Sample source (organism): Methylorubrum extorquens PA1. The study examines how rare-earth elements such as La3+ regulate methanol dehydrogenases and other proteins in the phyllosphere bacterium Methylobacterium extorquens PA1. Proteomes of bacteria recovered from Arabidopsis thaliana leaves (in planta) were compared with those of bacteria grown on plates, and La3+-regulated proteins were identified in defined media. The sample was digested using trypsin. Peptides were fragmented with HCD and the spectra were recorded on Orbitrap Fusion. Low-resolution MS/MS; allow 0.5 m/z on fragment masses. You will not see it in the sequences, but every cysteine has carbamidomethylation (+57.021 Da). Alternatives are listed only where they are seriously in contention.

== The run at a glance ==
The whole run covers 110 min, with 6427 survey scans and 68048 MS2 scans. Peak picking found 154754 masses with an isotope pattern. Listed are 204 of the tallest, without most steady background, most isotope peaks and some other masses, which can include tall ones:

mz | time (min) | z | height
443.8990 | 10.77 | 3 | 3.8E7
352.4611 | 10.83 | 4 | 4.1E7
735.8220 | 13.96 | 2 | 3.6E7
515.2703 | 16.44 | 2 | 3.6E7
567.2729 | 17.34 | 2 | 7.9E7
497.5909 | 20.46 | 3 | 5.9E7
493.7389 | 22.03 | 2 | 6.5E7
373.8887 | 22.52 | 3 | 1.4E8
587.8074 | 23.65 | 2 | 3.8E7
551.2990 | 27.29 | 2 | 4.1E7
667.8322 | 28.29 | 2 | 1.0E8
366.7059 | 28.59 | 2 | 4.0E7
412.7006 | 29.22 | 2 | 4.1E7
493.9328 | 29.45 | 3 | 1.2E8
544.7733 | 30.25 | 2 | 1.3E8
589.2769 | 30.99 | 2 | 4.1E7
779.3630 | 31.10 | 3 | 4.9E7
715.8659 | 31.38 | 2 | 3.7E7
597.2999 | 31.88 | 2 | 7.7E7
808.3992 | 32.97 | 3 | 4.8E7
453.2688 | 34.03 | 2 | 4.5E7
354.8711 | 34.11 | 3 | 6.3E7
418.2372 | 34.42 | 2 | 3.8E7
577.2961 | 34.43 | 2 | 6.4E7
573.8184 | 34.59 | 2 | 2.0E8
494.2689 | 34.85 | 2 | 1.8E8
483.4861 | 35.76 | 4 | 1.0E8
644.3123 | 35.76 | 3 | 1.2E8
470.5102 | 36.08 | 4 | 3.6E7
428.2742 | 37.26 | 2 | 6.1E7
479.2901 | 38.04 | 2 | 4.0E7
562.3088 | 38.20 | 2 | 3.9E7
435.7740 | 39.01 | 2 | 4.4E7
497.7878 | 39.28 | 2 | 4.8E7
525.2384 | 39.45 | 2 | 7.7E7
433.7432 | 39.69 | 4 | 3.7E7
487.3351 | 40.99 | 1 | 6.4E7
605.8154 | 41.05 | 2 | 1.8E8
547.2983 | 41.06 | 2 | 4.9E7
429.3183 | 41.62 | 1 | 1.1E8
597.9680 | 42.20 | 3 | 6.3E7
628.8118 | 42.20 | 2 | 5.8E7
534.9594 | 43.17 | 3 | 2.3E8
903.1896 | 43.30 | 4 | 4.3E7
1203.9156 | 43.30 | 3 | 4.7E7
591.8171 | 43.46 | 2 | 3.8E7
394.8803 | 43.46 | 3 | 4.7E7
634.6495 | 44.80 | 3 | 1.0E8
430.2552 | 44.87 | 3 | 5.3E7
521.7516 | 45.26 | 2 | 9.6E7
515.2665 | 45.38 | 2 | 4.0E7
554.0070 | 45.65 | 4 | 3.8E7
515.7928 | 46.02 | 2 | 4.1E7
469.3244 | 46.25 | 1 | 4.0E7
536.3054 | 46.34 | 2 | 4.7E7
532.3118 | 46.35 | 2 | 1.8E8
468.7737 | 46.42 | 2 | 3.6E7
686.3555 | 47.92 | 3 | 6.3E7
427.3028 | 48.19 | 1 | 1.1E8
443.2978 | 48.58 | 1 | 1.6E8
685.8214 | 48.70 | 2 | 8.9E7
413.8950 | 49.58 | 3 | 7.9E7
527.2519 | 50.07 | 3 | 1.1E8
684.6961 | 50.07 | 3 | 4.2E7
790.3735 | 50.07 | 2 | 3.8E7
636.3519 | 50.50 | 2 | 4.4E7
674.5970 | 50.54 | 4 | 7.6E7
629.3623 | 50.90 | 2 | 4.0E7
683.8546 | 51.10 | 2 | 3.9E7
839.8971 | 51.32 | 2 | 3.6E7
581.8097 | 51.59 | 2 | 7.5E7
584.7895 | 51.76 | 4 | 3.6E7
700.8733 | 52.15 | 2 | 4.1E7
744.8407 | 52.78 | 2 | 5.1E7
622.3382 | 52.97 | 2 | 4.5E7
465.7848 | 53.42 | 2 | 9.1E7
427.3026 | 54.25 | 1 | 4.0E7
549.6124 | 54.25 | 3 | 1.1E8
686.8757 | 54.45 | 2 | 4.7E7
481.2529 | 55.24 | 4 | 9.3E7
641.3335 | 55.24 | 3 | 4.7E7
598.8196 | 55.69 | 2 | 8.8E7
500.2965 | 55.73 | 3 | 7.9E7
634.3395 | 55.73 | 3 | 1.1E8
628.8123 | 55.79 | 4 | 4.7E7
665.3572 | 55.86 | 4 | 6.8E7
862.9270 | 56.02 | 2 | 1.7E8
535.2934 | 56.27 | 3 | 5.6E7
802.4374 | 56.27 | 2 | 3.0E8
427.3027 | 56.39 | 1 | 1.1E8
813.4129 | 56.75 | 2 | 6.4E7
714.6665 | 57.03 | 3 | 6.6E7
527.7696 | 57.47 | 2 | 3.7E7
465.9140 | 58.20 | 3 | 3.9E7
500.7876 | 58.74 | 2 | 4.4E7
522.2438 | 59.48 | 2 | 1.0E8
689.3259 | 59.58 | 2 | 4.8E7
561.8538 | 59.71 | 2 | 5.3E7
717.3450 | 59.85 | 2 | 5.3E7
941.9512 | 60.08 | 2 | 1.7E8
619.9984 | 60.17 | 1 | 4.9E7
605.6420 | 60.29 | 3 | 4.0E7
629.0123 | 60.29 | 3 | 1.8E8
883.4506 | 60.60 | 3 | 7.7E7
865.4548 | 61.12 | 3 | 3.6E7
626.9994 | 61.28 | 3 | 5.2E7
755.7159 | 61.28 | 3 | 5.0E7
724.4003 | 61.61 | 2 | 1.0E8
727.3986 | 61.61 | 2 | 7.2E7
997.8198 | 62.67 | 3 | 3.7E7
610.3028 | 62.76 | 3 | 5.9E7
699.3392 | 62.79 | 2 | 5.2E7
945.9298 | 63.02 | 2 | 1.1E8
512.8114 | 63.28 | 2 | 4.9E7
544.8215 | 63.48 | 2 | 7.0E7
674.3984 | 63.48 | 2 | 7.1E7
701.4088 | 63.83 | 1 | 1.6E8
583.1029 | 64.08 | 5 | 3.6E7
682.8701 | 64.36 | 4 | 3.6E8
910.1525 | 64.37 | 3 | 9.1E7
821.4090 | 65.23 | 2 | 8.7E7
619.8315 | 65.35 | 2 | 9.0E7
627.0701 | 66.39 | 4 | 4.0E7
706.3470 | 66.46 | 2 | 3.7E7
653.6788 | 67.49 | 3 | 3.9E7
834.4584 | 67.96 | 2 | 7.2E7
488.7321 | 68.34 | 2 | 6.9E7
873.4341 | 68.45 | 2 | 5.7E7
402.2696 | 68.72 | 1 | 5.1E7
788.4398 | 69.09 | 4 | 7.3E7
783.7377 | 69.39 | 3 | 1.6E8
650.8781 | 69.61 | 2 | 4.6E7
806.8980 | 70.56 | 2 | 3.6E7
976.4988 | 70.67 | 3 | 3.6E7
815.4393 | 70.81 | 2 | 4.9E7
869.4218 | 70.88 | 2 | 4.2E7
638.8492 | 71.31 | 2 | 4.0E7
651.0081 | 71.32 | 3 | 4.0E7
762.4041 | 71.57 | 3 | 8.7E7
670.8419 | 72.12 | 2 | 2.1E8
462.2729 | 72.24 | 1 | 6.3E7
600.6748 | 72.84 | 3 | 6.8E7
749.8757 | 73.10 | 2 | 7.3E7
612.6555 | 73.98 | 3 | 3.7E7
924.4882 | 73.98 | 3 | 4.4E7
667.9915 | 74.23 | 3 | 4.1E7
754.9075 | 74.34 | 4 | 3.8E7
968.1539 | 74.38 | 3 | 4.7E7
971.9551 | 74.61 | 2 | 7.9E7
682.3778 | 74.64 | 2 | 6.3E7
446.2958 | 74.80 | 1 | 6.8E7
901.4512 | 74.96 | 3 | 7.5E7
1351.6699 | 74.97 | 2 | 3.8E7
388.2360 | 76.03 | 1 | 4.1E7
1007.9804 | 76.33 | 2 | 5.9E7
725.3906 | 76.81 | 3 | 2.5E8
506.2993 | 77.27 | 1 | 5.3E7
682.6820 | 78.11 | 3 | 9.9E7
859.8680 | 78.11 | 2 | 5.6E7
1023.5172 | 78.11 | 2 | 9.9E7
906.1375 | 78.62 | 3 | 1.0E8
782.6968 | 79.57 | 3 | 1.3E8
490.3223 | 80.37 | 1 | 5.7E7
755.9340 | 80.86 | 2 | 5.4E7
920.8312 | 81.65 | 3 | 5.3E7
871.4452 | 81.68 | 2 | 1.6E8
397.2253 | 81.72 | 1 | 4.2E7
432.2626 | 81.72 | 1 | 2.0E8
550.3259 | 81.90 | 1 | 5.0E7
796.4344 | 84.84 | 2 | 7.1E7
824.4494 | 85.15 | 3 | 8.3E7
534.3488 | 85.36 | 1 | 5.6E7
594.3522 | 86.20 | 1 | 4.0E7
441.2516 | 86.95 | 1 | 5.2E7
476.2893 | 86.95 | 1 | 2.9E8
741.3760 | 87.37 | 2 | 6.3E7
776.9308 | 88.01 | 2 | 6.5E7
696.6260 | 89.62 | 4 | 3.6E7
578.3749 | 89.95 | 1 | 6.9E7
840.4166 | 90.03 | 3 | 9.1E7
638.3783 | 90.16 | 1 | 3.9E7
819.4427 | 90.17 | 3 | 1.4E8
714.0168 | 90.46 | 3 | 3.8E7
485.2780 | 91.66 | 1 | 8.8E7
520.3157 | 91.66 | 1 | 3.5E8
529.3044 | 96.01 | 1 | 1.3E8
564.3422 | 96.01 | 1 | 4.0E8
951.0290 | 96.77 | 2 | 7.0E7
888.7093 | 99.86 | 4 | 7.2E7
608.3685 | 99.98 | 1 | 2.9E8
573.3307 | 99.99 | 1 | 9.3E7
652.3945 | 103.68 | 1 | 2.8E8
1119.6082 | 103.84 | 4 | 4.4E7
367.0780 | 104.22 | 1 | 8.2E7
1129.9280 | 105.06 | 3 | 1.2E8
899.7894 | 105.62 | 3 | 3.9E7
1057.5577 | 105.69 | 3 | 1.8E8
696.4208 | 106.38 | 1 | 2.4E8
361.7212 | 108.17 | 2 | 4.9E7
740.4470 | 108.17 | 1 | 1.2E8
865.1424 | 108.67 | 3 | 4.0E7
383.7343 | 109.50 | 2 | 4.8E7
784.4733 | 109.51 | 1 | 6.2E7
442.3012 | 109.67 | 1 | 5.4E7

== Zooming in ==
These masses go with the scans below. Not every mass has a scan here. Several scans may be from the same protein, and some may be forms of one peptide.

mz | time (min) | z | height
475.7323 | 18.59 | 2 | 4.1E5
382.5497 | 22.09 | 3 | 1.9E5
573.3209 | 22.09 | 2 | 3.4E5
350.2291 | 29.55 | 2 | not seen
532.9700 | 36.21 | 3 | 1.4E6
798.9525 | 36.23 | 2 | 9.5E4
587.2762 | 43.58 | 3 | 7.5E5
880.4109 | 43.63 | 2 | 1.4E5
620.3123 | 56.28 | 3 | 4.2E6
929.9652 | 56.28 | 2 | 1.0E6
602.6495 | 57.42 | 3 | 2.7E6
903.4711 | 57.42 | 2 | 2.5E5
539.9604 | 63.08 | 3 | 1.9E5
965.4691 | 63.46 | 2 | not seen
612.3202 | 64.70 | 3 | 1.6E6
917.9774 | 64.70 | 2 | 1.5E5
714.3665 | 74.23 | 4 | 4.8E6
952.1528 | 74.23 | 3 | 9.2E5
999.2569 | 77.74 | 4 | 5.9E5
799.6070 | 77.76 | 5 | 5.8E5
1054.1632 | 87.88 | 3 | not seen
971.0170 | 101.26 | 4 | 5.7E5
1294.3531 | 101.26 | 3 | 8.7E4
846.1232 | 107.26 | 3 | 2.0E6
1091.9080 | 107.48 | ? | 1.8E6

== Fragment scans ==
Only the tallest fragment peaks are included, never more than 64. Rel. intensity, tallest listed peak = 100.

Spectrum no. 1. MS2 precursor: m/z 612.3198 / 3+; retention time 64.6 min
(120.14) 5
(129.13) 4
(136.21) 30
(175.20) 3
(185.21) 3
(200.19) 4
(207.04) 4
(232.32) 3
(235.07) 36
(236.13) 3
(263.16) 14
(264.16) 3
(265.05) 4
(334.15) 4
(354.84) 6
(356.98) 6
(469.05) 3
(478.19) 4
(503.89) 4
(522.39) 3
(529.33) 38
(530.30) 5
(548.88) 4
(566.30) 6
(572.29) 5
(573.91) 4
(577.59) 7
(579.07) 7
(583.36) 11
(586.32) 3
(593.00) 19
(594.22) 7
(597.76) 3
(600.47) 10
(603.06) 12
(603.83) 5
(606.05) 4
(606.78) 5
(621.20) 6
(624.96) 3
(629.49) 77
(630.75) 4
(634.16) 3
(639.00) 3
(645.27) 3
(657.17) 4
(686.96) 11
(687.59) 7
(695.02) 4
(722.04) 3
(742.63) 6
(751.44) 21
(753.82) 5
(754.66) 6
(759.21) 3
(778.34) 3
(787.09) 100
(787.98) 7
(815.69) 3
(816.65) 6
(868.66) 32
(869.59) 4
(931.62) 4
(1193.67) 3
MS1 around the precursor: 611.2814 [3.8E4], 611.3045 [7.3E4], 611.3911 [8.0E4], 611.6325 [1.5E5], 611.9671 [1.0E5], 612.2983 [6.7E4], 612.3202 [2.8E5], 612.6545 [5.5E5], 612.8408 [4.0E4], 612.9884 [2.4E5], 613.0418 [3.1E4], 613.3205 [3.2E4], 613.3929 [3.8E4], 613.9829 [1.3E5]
Candidate peptides:
1) VYAEDPTRNFLPSIGR (99%)
Protein: propionyl-CoA carboxylase (Mchl_3221, B7KT29, Methylorubrum extorquens)
Peak labels: 120.14: imm. F, 136.21: imm. Y, 175.20: y1, 235.07: a2, 263.16: b2, 334.15: b3, 529.33: y5, 629.49: y11(2+), 686.96: y12(2+), 751.44: y13(2+), 787.09: y14(2+), 868.66: y15(2+), 1193.67: b10

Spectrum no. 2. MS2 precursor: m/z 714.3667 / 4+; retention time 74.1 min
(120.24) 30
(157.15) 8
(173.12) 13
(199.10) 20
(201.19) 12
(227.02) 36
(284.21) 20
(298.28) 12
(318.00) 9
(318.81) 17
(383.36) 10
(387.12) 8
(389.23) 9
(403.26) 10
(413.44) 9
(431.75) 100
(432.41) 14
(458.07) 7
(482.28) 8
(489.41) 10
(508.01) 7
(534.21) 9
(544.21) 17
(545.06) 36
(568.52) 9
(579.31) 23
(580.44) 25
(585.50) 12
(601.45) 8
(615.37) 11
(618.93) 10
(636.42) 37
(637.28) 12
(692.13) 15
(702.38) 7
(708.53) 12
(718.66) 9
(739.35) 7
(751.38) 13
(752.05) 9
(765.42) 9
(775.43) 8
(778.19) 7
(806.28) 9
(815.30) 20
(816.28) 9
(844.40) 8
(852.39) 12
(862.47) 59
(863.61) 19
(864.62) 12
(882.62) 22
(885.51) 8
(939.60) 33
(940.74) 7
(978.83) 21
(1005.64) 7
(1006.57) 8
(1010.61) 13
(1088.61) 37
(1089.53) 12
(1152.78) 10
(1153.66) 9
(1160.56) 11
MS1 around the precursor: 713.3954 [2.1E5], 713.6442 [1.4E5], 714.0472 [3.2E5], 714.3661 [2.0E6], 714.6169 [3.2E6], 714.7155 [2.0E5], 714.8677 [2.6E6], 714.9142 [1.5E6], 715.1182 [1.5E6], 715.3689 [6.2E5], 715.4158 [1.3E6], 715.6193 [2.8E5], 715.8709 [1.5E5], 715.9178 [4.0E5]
Candidate peptides:
1) LSTGFIKEEFPEGFIAPEPEGPVAHR (99%)
Protein: propionyl-CoA carboxylase (Mchl_3221, B7KT29, Methylorubrum extorquens)
Peak labels: 120.24: imm. F, 173.12: a2, 201.19: b2, 284.21: b3-H2O, 318.81: y6(2+), 383.36: y3 or y7(2+), 431.75: y8(2+), 482.28: y4, 545.06: y10(2+), 579.31: y5, 580.44: y11(2+), 601.45: b6-H2O, 636.42: y6, 637.28: y6 M+1, 718.66: b13(2+), 739.35: y14(2+), 765.42: y7, 844.40: y8-H2O, 862.47: y8, 863.61: y8 M+1, 885.51: y24(3+), 1005.64: b9, 1088.61: y10, 1089.53: y10 M+1, 1152.78: b10, 1153.66: b10 M+1

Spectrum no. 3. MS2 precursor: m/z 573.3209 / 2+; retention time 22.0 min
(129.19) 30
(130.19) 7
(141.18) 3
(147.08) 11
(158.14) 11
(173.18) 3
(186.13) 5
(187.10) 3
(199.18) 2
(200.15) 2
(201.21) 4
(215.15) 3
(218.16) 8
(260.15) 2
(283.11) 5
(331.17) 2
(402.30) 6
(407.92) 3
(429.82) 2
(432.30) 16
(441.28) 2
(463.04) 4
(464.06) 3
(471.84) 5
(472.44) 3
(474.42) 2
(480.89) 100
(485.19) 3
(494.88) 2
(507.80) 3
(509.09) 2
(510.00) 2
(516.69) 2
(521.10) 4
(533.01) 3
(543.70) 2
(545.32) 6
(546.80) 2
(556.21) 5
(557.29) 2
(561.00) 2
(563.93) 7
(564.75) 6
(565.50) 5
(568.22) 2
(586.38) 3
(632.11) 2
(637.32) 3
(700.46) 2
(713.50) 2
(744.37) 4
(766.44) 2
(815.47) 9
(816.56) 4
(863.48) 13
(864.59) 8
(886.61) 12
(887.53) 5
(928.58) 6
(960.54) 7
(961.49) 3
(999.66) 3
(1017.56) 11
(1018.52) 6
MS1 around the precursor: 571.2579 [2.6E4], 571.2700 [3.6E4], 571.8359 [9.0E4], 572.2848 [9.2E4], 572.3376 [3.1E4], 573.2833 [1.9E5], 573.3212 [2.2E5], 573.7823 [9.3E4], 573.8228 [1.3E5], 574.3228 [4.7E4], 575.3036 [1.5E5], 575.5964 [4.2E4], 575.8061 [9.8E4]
Candidate peptides:
1) KMGEQAVALAK (99%)
Protein: propionyl-CoA carboxylase (Mchl_3221, B7KT29, Methylorubrum extorquens)
Peak labels: 129.19: y1-H2O, 147.08: y1, 201.21: y2-NH3, 218.16: y2, 260.15: b2, 331.17: y3, 402.30: y4, 556.21: b5-H2O, 700.46: y7, 744.37: b7, 815.47: b8, 816.56: b8 M+1, 886.61: y9, 887.53: y9 M+1, 928.58: b9, 1017.56: y10, 1018.52: y10 M+1

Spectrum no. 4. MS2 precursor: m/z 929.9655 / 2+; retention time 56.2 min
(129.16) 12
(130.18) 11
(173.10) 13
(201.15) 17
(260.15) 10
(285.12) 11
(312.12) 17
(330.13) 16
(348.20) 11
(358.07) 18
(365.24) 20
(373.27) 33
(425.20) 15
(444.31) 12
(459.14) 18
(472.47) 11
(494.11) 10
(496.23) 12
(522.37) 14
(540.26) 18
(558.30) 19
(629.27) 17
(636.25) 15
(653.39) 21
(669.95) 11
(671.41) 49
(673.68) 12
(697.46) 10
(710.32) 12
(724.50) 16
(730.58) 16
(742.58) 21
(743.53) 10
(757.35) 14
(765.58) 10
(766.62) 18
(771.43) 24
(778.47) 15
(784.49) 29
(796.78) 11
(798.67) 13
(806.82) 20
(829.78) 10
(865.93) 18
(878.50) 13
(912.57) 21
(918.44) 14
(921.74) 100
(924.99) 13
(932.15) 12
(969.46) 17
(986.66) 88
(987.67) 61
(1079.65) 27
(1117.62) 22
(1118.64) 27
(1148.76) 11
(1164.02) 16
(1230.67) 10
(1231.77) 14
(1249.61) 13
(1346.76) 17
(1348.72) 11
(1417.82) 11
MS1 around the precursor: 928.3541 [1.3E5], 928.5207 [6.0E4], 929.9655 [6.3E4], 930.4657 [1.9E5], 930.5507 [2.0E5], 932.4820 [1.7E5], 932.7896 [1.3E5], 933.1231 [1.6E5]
Candidate peptides:
1) EAELADLMPVKENAGSGK (99%)
Protein: propionyl-CoA carboxylase (Mchl_3221, B7KT29, Methylorubrum extorquens)
Peak labels: 129.16: y1-H2O, 173.10: a2, 201.15: b2, 312.12: b3-H2O, 330.13: b3, 348.20: y4, 425.20: b4-H2O, 494.11: y10(2+), 496.23: b5-H2O, 629.27: b6, 673.68: y13(2+), 724.50: b7-H2O, 742.58: b7, 743.53: b7 M+1, 765.58: y15(2+), 969.46: y10-NH3, 986.66: y10, 987.67: y10 M+1, 1117.62: y11, 1230.67: y12

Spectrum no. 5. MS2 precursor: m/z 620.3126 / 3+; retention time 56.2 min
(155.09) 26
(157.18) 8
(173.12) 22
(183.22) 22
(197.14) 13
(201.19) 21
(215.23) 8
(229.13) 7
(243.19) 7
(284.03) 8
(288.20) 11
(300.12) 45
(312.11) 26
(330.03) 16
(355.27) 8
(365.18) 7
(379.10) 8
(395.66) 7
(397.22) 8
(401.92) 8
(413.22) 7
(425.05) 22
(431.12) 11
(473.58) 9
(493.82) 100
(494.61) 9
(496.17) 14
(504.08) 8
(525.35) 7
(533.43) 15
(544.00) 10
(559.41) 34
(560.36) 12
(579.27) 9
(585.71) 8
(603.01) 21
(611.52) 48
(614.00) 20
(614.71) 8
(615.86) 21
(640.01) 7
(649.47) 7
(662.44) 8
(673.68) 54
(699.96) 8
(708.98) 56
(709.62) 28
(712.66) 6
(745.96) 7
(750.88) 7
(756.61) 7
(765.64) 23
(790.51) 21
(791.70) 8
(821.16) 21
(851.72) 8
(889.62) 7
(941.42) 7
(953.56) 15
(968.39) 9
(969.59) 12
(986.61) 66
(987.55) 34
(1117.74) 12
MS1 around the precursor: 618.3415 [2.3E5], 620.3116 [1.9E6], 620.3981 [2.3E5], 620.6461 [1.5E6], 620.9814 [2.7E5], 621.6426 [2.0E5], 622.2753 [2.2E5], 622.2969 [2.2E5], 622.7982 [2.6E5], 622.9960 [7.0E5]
The same neutral mass as scan 4, at another charge and at about the same time. Recurring here: that scan's b2, y10, y10(2+), y11, y13(2+) and y15(2+).
Candidate peptides:
1) EAELADLMPVKENAGSGK (99%)
Protein: propionyl-CoA carboxylase (Mchl_3221, B7KT29, Methylorubrum extorquens)
Peak labels: 173.12: a2, 183.22: b2-H2O, 201.19: b2, 312.11: b3-H2O, 493.82: y10(2+), 533.43: y6, 559.41: y11(2+), 614.71: p-H2O(3+), 615.86: y12(2+), 662.44: y7, 673.68: y13(2+), 699.96: y14-H2O(2+), 708.98: y14(2+), 765.64: y15(2+), 790.51: y8, 791.70: y8 M+1, 821.16: y16-H2O(2+), 889.62: y9, 969.59: y10-NH3, 986.61: y10, 987.55: y10 M+1, 1117.74: y11

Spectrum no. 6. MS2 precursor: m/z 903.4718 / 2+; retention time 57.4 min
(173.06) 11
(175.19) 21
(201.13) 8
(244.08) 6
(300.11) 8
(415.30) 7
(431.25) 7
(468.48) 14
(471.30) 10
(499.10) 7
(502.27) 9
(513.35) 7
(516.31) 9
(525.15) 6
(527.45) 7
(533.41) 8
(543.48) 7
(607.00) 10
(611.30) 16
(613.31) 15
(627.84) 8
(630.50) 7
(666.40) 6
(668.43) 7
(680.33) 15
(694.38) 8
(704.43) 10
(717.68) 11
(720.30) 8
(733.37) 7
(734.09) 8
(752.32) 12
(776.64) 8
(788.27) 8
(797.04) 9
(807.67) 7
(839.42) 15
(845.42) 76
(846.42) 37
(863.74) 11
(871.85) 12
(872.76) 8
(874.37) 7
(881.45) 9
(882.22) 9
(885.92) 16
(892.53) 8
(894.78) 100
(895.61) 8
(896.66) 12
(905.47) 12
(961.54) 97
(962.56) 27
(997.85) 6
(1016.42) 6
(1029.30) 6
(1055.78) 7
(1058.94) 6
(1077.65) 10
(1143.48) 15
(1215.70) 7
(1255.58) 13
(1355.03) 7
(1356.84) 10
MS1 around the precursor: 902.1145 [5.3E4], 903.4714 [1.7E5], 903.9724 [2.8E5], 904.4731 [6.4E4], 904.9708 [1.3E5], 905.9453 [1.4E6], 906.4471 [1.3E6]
Candidate peptides:
1) GISGQMRDPSLLTFQR (90%)
Protein: propionyl-CoA carboxylase (Mchl_3221, B7KT29, Methylorubrum extorquens)
Peak labels: 175.19: y1, 415.30: a5, 533.41: y4-H2O, 845.42: b8, 846.42: b8 M+1, 894.78: p-H2O(2+), 961.54: y8, 962.56: y8 M+1, 1215.70: y10-NH3, 1255.58: b12, 1356.84: b13

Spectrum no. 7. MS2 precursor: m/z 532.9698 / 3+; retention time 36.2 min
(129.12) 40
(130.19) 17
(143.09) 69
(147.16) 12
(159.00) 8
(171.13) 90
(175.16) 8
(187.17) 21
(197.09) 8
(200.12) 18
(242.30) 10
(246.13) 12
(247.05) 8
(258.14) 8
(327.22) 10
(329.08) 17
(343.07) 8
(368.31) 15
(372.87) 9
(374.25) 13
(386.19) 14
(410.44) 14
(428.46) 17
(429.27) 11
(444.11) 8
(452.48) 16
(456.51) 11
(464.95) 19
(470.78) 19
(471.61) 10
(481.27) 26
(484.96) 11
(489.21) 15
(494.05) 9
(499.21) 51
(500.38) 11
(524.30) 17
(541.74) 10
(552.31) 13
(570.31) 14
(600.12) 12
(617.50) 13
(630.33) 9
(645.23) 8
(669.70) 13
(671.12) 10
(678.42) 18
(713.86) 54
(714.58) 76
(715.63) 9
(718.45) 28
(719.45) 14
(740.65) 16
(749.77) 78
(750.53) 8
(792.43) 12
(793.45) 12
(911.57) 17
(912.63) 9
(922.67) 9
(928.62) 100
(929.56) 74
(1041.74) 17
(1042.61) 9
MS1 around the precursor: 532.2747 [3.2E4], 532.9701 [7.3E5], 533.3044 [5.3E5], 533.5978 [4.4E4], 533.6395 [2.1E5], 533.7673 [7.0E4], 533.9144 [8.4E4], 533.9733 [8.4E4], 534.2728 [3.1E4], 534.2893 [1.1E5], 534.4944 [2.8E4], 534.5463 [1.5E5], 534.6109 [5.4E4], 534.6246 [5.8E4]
Candidate peptides:
1) VAAGEKLPLTQDQVK (99%)
Protein: propionyl-CoA carboxylase (Mchl_3221, B7KT29, Methylorubrum extorquens)
Peak labels: 129.12: y1-H2O, 143.09: a2, 147.16: y1, 171.13: b2, 242.30: b3, 246.13: y2, 374.25: y3, 464.95: y8(2+), 489.21: y4, 617.50: y5, 678.42: y12(2+), 713.86: y13(2+), 718.45: y6, 719.45: y6 M+1, 749.77: y14(2+), 928.62: y8, 929.56: y8 M+1, 1041.74: y9, 1042.61: y9 M+1

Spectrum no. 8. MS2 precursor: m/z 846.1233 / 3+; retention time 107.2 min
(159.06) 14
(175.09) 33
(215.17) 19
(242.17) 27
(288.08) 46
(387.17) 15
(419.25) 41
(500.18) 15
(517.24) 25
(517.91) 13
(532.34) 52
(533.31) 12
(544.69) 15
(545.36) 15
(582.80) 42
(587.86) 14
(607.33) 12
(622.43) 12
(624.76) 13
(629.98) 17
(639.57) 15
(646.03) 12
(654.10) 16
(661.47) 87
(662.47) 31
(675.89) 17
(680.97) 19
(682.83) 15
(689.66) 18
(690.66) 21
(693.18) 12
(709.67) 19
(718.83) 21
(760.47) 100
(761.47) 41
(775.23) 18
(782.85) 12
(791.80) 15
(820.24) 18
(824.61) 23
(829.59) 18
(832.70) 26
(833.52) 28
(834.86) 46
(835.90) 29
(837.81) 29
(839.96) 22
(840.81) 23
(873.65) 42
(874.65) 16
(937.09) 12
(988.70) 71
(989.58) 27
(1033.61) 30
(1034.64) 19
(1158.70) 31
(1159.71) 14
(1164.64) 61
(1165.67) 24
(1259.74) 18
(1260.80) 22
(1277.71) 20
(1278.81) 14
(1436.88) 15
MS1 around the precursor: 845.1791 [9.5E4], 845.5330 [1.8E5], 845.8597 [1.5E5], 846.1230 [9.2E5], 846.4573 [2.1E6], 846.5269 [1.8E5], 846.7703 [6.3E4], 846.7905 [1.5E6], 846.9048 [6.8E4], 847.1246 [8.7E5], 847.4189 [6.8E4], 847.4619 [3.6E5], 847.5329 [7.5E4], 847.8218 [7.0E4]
Candidate peptides:
1) LQVEHPVTEMITGLDLVELMIR (99%)
Protein: propionyl-CoA carboxylase (Mchl_3221, B7KT29, Methylorubrum extorquens)
Peak labels: 175.09: y1, 242.17: b2, 288.08: y2, 419.25: y3, 517.24: b9(2+), 532.34: y4, 533.31: y4 M+1, 582.80: b10(2+), 607.33: b5, 639.57: b11(2+), 661.47: y5, 662.47: y5 M+1, 680.97: b12-H2O(2+), 718.83: b13(2+), 760.47: y6, 761.47: y6 M+1, 775.23: b14(2+), 832.70: b15(2+), 873.65: y7, 874.65: y7 M+1, 988.70: y8, 989.58: y8 M+1, 1033.61: b9, 1034.64: b9 M+1, 1158.70: y10, 1159.71: y10 M+1, 1164.64: b10, 1165.67: b10 M+1, 1259.74: y11, 1277.71: b11, 1278.81: b11 M+1

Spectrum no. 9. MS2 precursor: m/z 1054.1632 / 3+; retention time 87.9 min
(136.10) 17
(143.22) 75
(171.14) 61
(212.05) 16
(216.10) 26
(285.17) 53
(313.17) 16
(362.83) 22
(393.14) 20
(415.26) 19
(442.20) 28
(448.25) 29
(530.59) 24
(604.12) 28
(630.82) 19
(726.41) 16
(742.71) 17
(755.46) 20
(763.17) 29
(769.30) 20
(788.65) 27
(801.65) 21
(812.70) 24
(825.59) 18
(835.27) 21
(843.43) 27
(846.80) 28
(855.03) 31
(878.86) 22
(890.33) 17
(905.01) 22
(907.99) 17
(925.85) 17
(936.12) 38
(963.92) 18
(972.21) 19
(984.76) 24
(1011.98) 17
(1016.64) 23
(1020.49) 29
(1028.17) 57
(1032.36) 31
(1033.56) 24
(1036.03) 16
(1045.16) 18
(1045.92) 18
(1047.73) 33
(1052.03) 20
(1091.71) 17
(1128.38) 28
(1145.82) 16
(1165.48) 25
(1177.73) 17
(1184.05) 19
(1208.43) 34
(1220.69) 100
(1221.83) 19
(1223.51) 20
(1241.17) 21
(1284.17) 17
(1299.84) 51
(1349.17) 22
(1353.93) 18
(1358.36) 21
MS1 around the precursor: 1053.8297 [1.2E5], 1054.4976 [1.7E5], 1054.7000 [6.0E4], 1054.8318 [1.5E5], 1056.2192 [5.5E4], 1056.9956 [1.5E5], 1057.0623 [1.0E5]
Candidate peptides: unassigned

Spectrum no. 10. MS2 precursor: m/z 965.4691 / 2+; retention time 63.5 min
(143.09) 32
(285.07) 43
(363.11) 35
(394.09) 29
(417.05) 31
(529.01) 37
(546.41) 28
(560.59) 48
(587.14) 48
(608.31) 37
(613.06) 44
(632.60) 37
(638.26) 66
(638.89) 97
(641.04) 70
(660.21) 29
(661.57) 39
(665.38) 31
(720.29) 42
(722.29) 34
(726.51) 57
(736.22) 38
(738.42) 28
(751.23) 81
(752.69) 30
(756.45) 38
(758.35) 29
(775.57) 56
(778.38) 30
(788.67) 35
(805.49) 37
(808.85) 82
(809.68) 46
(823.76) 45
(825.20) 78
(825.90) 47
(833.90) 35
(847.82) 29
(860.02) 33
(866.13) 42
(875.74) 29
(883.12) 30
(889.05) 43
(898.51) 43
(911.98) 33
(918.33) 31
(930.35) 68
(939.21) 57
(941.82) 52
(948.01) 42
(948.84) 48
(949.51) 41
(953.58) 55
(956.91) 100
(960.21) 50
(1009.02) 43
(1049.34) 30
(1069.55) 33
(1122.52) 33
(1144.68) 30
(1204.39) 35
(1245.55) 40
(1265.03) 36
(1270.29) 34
Candidate peptides: no confident match

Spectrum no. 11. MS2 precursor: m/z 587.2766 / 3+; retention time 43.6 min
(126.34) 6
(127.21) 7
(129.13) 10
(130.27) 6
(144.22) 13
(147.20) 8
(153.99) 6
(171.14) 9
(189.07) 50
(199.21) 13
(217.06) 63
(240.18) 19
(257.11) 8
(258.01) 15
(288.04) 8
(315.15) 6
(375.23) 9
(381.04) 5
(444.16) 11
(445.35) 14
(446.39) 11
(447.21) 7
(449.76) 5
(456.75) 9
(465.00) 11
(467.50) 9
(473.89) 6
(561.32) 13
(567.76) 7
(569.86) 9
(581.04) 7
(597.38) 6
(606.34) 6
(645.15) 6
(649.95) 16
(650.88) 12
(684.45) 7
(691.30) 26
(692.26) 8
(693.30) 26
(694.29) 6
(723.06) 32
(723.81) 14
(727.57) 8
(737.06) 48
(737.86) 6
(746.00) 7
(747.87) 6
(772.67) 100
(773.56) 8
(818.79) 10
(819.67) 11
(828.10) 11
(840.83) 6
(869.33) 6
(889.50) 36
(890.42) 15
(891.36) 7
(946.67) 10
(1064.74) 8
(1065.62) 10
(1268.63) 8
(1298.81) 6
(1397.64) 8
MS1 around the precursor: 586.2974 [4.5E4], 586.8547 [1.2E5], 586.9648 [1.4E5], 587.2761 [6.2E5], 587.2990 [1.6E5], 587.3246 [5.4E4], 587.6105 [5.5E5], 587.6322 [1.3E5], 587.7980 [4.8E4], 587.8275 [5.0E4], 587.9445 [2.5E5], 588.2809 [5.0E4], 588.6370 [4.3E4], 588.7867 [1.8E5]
Candidate peptides:
1) SEASSSFGDDRVFVEK (99%)
Protein: propionyl-CoA carboxylase (Mchl_3221, B7KT29, Methylorubrum extorquens)
Peak labels: 129.13: y1-H2O, 147.20: y1, 189.07: a2, 199.21: b2-H2O, 217.06: b2, 258.01: y2-H2O, 288.04: b3, 375.23: y3 or b4, 444.16: b5-H2O, 561.32: b11-H2O(2+), 597.38: y10-H2O(2+), 606.34: y10(2+), 649.95: y11(2+), 693.30: y12(2+) or b13(2+), 737.06: y13(2+), 772.67: y14(2+), 828.10: y15-H2O(2+), 1064.74: y9, 1298.81: y11

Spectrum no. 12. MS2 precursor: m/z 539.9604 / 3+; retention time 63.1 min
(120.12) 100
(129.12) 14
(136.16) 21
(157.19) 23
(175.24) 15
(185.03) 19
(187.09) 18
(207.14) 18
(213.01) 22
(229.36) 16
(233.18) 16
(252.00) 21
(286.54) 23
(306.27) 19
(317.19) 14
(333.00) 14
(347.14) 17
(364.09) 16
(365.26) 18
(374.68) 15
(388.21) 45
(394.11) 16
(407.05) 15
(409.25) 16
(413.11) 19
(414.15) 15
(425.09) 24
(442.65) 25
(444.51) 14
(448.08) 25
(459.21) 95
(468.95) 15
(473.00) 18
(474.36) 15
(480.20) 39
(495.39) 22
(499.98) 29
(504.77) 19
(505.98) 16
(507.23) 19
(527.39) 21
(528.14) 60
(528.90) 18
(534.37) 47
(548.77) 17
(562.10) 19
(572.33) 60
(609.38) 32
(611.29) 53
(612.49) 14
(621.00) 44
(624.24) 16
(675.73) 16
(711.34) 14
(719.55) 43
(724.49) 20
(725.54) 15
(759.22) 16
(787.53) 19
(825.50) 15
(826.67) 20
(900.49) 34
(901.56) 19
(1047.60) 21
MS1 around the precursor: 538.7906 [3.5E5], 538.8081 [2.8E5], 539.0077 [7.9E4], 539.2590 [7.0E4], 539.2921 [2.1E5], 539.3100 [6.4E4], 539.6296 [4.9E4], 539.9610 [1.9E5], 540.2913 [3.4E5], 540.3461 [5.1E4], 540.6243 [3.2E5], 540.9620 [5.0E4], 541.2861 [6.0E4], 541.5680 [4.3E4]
Candidate peptides:
1) HNIPFLATLMAHPR (99%)
Protein: propionyl-CoA carboxylase (Mchl_3221, B7KT29, Methylorubrum extorquens)
Peak labels: 120.12: imm. F, 157.19: y1-H2O, 175.24: y1, 252.00: b2, 306.27: y5(2+), 347.14: b3-H2O, 365.26: b3, 388.21: b7-H2O(2+), 409.25: y3, 480.20: y4, 495.39: b9-H2O(2+), 534.37: p-H2O(3+), 609.38: b5, 611.29: y5, 612.49: y5 M+1, 724.49: y6, 825.50: y7

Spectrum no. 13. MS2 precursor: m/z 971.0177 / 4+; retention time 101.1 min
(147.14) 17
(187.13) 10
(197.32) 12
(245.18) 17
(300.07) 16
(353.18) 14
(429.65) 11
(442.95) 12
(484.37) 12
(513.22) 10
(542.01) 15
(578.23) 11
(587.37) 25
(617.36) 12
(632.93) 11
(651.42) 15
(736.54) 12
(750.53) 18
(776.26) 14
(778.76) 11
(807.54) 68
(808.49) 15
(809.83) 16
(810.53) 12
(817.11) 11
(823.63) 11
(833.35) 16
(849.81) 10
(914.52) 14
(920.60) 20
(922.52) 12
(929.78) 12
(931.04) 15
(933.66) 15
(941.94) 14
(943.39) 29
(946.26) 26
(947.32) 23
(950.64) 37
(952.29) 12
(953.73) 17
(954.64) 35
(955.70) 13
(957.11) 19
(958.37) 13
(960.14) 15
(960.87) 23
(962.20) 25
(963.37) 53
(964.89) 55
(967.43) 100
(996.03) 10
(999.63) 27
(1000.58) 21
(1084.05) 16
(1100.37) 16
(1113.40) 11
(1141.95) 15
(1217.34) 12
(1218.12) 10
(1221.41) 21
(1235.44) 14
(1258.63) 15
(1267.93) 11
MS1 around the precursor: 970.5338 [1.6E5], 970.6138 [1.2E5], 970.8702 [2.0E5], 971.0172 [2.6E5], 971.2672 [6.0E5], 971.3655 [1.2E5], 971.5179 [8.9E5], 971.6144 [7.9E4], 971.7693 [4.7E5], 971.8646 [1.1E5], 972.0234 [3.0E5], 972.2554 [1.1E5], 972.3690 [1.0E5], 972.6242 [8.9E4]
Candidate peptides:
1) KAAAAAEVSTVPGFLGVIESPEHAVTIADEIGYPVMIK (90%)
Protein: propionyl-CoA carboxylase (Mchl_3221, B7KT29, Methylorubrum extorquens) (or a close relative)
Peak labels: 147.14: y1, 484.37: b6, 587.37: y5, 750.53: y6, 807.54: y7, 808.49: y7 M+1, 810.53: y15(2+), 920.60: y8, 999.63: b11, 1000.58: b11 M+1, 1100.37: y20(2+)

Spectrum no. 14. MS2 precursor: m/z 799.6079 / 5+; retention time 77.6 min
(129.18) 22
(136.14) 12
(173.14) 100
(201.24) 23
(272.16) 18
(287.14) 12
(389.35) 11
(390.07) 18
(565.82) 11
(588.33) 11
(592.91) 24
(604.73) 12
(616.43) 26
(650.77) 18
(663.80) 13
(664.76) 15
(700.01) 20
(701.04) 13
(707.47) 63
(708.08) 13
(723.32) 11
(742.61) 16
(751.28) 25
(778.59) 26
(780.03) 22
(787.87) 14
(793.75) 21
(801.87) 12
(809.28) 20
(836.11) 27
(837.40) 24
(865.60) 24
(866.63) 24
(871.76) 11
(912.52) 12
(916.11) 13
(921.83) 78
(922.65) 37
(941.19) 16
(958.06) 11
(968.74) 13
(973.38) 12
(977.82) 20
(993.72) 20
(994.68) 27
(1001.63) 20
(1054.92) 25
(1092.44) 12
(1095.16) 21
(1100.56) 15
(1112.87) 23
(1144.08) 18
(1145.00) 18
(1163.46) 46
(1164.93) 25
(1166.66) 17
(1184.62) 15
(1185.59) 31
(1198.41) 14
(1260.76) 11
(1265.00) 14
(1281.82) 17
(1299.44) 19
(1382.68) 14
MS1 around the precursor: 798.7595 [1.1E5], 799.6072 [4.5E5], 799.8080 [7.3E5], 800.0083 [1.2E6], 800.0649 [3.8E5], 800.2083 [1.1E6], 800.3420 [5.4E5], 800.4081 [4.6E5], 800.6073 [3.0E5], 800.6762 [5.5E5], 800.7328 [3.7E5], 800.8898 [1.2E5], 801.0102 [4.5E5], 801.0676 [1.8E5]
Candidate peptides:
1) TVAVYSDADRDAVHVAMADEAVHIGPAPAAQSYLLIEK (90%)
Protein: propionyl-CoA carboxylase (Mchl_3221, B7KT29, Methylorubrum extorquens)
Peak labels: 129.18: y1-H2O, 136.14: imm. Y, 173.14: a2, 201.24: b2, 272.16: b3, 389.35: y3, 390.07: y6(2+), 778.59: y6, 836.11: b16(2+), 865.60: y7, 921.83: b27(3+), 977.82: b29(3+), 993.72: y8, 994.68: b19(2+), 1144.08: b22(2+), 1198.41: y23(2+)

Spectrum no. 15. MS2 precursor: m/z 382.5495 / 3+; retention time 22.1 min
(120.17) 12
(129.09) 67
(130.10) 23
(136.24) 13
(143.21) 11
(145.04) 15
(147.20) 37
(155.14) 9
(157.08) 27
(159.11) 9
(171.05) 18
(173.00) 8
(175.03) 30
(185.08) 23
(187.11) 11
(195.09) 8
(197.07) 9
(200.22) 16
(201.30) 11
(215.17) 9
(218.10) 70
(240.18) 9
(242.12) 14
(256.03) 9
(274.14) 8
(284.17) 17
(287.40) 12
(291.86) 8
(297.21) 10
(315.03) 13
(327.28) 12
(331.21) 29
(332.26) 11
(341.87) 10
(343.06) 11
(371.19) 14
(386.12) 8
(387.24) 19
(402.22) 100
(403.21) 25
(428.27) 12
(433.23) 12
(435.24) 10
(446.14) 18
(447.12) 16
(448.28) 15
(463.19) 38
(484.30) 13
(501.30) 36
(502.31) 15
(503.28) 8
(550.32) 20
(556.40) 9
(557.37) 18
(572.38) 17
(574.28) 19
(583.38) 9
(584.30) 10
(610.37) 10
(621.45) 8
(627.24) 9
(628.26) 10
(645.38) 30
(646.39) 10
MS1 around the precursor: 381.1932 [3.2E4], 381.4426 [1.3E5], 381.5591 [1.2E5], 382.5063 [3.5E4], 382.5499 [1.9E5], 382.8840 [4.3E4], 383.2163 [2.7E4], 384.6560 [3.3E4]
Same neutral mass as scan 3, in a different charge state and at about the same time. Shared peaks include scan 3's y1, y2, y3 and y4.
Candidate peptides:
1) KMGEQAVALAK (99%)
Protein: propionyl-CoA carboxylase (Mchl_3221, B7KT29, Methylorubrum extorquens)
Peak labels: 129.09: y1-H2O, 147.20: y1, 159.11: b3(2+), 218.10: y2, 242.12: b2-H2O, 331.21: y3, 402.22: y4, 403.21: y4 M+1, 446.14: b4, 501.30: y5, 502.31: y5 M+1, 572.38: y6, 574.28: b5

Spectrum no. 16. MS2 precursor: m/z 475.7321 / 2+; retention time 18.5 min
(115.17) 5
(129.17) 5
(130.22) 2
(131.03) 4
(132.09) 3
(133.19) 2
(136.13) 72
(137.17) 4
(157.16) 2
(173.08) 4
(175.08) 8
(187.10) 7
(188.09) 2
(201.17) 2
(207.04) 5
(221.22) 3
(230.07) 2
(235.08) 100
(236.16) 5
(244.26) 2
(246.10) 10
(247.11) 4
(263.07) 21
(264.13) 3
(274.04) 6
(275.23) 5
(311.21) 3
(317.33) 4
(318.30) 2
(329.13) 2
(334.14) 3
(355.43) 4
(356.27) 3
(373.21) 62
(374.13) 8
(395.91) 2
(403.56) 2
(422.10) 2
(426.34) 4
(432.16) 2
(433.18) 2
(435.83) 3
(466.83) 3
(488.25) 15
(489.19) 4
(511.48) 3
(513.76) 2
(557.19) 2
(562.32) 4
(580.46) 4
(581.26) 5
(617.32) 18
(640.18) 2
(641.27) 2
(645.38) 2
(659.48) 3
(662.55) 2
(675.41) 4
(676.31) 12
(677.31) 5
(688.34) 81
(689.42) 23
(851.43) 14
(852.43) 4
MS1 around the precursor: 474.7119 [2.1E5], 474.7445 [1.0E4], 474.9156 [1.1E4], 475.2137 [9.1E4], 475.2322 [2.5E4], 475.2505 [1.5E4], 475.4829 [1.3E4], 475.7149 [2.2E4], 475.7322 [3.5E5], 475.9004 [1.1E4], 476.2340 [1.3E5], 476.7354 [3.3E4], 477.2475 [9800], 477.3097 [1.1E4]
Against scan 1, the neutral mass is about 884.49 Da lighter. The peaks in common include scan 1's b2, b3 and y1.
Candidate peptides:
1) VYAEDPTR (99%)
Protein: propionyl-CoA carboxylase (Mchl_3221, B7KT29, Methylorubrum extorquens)
Peak labels: 136.13: imm. Y, 157.16: y1-H2O, 175.08: y1, 235.08: a2, 246.10: b2-NH3, 263.07: b2, 334.14: b3, 373.21: y3, 374.13: y3 M+1, 488.25: y4, 489.19: y4 M+1, 617.32: y5, 675.41: b6, 688.34: y6, 689.42: y6 M+1, 851.43: y7, 852.43: y7 M+1

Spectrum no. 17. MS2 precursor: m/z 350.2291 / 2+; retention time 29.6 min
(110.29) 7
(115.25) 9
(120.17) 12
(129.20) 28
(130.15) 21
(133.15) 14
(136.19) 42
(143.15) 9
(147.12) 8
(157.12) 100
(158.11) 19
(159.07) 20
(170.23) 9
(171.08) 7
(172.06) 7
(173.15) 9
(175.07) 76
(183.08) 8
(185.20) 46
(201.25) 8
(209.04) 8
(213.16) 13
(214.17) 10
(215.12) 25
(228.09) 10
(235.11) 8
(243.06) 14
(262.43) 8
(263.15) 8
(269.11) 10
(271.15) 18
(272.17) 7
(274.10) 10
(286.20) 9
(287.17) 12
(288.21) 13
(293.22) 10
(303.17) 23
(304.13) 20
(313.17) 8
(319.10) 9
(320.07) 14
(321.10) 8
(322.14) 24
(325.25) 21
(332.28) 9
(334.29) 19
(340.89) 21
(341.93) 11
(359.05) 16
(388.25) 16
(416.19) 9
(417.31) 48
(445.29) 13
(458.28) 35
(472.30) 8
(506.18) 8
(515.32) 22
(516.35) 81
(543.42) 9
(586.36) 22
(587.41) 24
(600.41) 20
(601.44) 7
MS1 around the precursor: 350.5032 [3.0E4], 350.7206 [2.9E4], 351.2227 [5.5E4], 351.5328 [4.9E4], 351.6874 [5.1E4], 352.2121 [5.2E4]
Candidate peptides:
1) VGAIAIR (50%)
2) VGALAIR (50%)
The I/L forms fit the peaks equally well.
Protein: DUF112 domain-containing protein (BK022_00955, A0A1S1P5C8, Methylorubrum extorquens)
Peak labels, taking the likeliest candidate: 129.20: a2, 157.12: b2, 175.07: y1, 228.09: b3, 271.15: y2-NH3, 288.21: y2, 313.17: a4, 359.05: y3, 472.30: y4, 543.42: y5, 600.41: y6, 601.44: y6 M+1

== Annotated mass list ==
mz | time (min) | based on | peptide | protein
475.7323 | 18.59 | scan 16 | VYAEDPTR | propionyl-CoA carboxylase (B7KT29)
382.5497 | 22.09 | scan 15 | KMGEQAVALAK | propionyl-CoA carboxylase (B7KT29)
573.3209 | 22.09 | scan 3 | KMGEQAVALAK | propionyl-CoA carboxylase (B7KT29)
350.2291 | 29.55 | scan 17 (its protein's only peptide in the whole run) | VGAIAIR (I or L uncertain) | DUF112 domain-containing protein (A0A1S1P5C8) (rests on one peptide)
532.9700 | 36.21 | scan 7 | VAAGEKLPLTQDQVK | propionyl-CoA carboxylase (B7KT29)
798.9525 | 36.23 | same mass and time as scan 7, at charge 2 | VAAGEKLPLTQDQVK | propionyl-CoA carboxylase (B7KT29)
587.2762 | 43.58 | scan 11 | SEASSSFGDDRVFVEK | propionyl-CoA carboxylase (B7KT29)
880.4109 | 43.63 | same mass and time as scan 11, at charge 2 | SEASSSFGDDRVFVEK | propionyl-CoA carboxylase (B7KT29)
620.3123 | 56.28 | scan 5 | EAELADLMPVKENAGSGK | propionyl-CoA carboxylase (B7KT29)
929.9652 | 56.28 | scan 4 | EAELADLMPVKENAGSGK | propionyl-CoA carboxylase (B7KT29)
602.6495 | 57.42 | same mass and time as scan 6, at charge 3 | GISGQMRDPSLLTFQR | propionyl-CoA carboxylase (B7KT29)
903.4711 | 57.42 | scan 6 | GISGQMRDPSLLTFQR | propionyl-CoA carboxylase (B7KT29)
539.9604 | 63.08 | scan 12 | HNIPFLATLMAHPR | propionyl-CoA carboxylase (B7KT29)
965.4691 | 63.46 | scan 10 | unknown | -
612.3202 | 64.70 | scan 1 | VYAEDPTRNFLPSIGR | propionyl-CoA carboxylase (B7KT29)
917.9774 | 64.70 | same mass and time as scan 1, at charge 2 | VYAEDPTRNFLPSIGR | propionyl-CoA carboxylase (B7KT29)
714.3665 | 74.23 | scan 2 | LSTGFIKEEFPEGFIAPEPEGPVAHR | propionyl-CoA carboxylase (B7KT29)
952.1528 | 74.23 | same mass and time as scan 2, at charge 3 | LSTGFIKEEFPEGFIAPEPEGPVAHR | propionyl-CoA carboxylase (B7KT29)
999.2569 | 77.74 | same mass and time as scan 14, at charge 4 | TVAVYSDADRDAVHVAMADEAVHIGPAPAAQSYLLIEK | propionyl-CoA carboxylase (B7KT29)
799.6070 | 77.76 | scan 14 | TVAVYSDADRDAVHVAMADEAVHIGPAPAAQSYLLIEK | propionyl-CoA carboxylase (B7KT29)
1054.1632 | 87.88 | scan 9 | unknown | -
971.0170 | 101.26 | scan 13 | KAAAAAEVSTVPGFLGVIESPEHAVTIADEIGYPVMIK | propionyl-CoA carboxylase (B7KT29) (or a close relative)
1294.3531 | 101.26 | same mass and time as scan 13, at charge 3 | KAAAAAEVSTVPGFLGVIESPEHAVTIADEIGYPVMIK | propionyl-CoA carboxylase (B7KT29) (or a close relative)
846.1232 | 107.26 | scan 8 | LQVEHPVTEMITGLDLVELMIR | propionyl-CoA carboxylase (B7KT29)
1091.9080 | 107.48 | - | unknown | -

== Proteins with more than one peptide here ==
- Scans 1, 2, 3, 4, 5, 6, 7, 8, 11, 12, 13, 14, 15 and 16: 12 peptides of propionyl-CoA carboxylase (Mchl_3221, B7KT29, Methylorubrum extorquens). These scans cover residues 28-65, 121-158, 186-201, 254-264, 293-329, 339-354, 422-435, 441-466, 484-499 and 582-599 of its 667 residues. 1 of the peptides could also come from a close relative.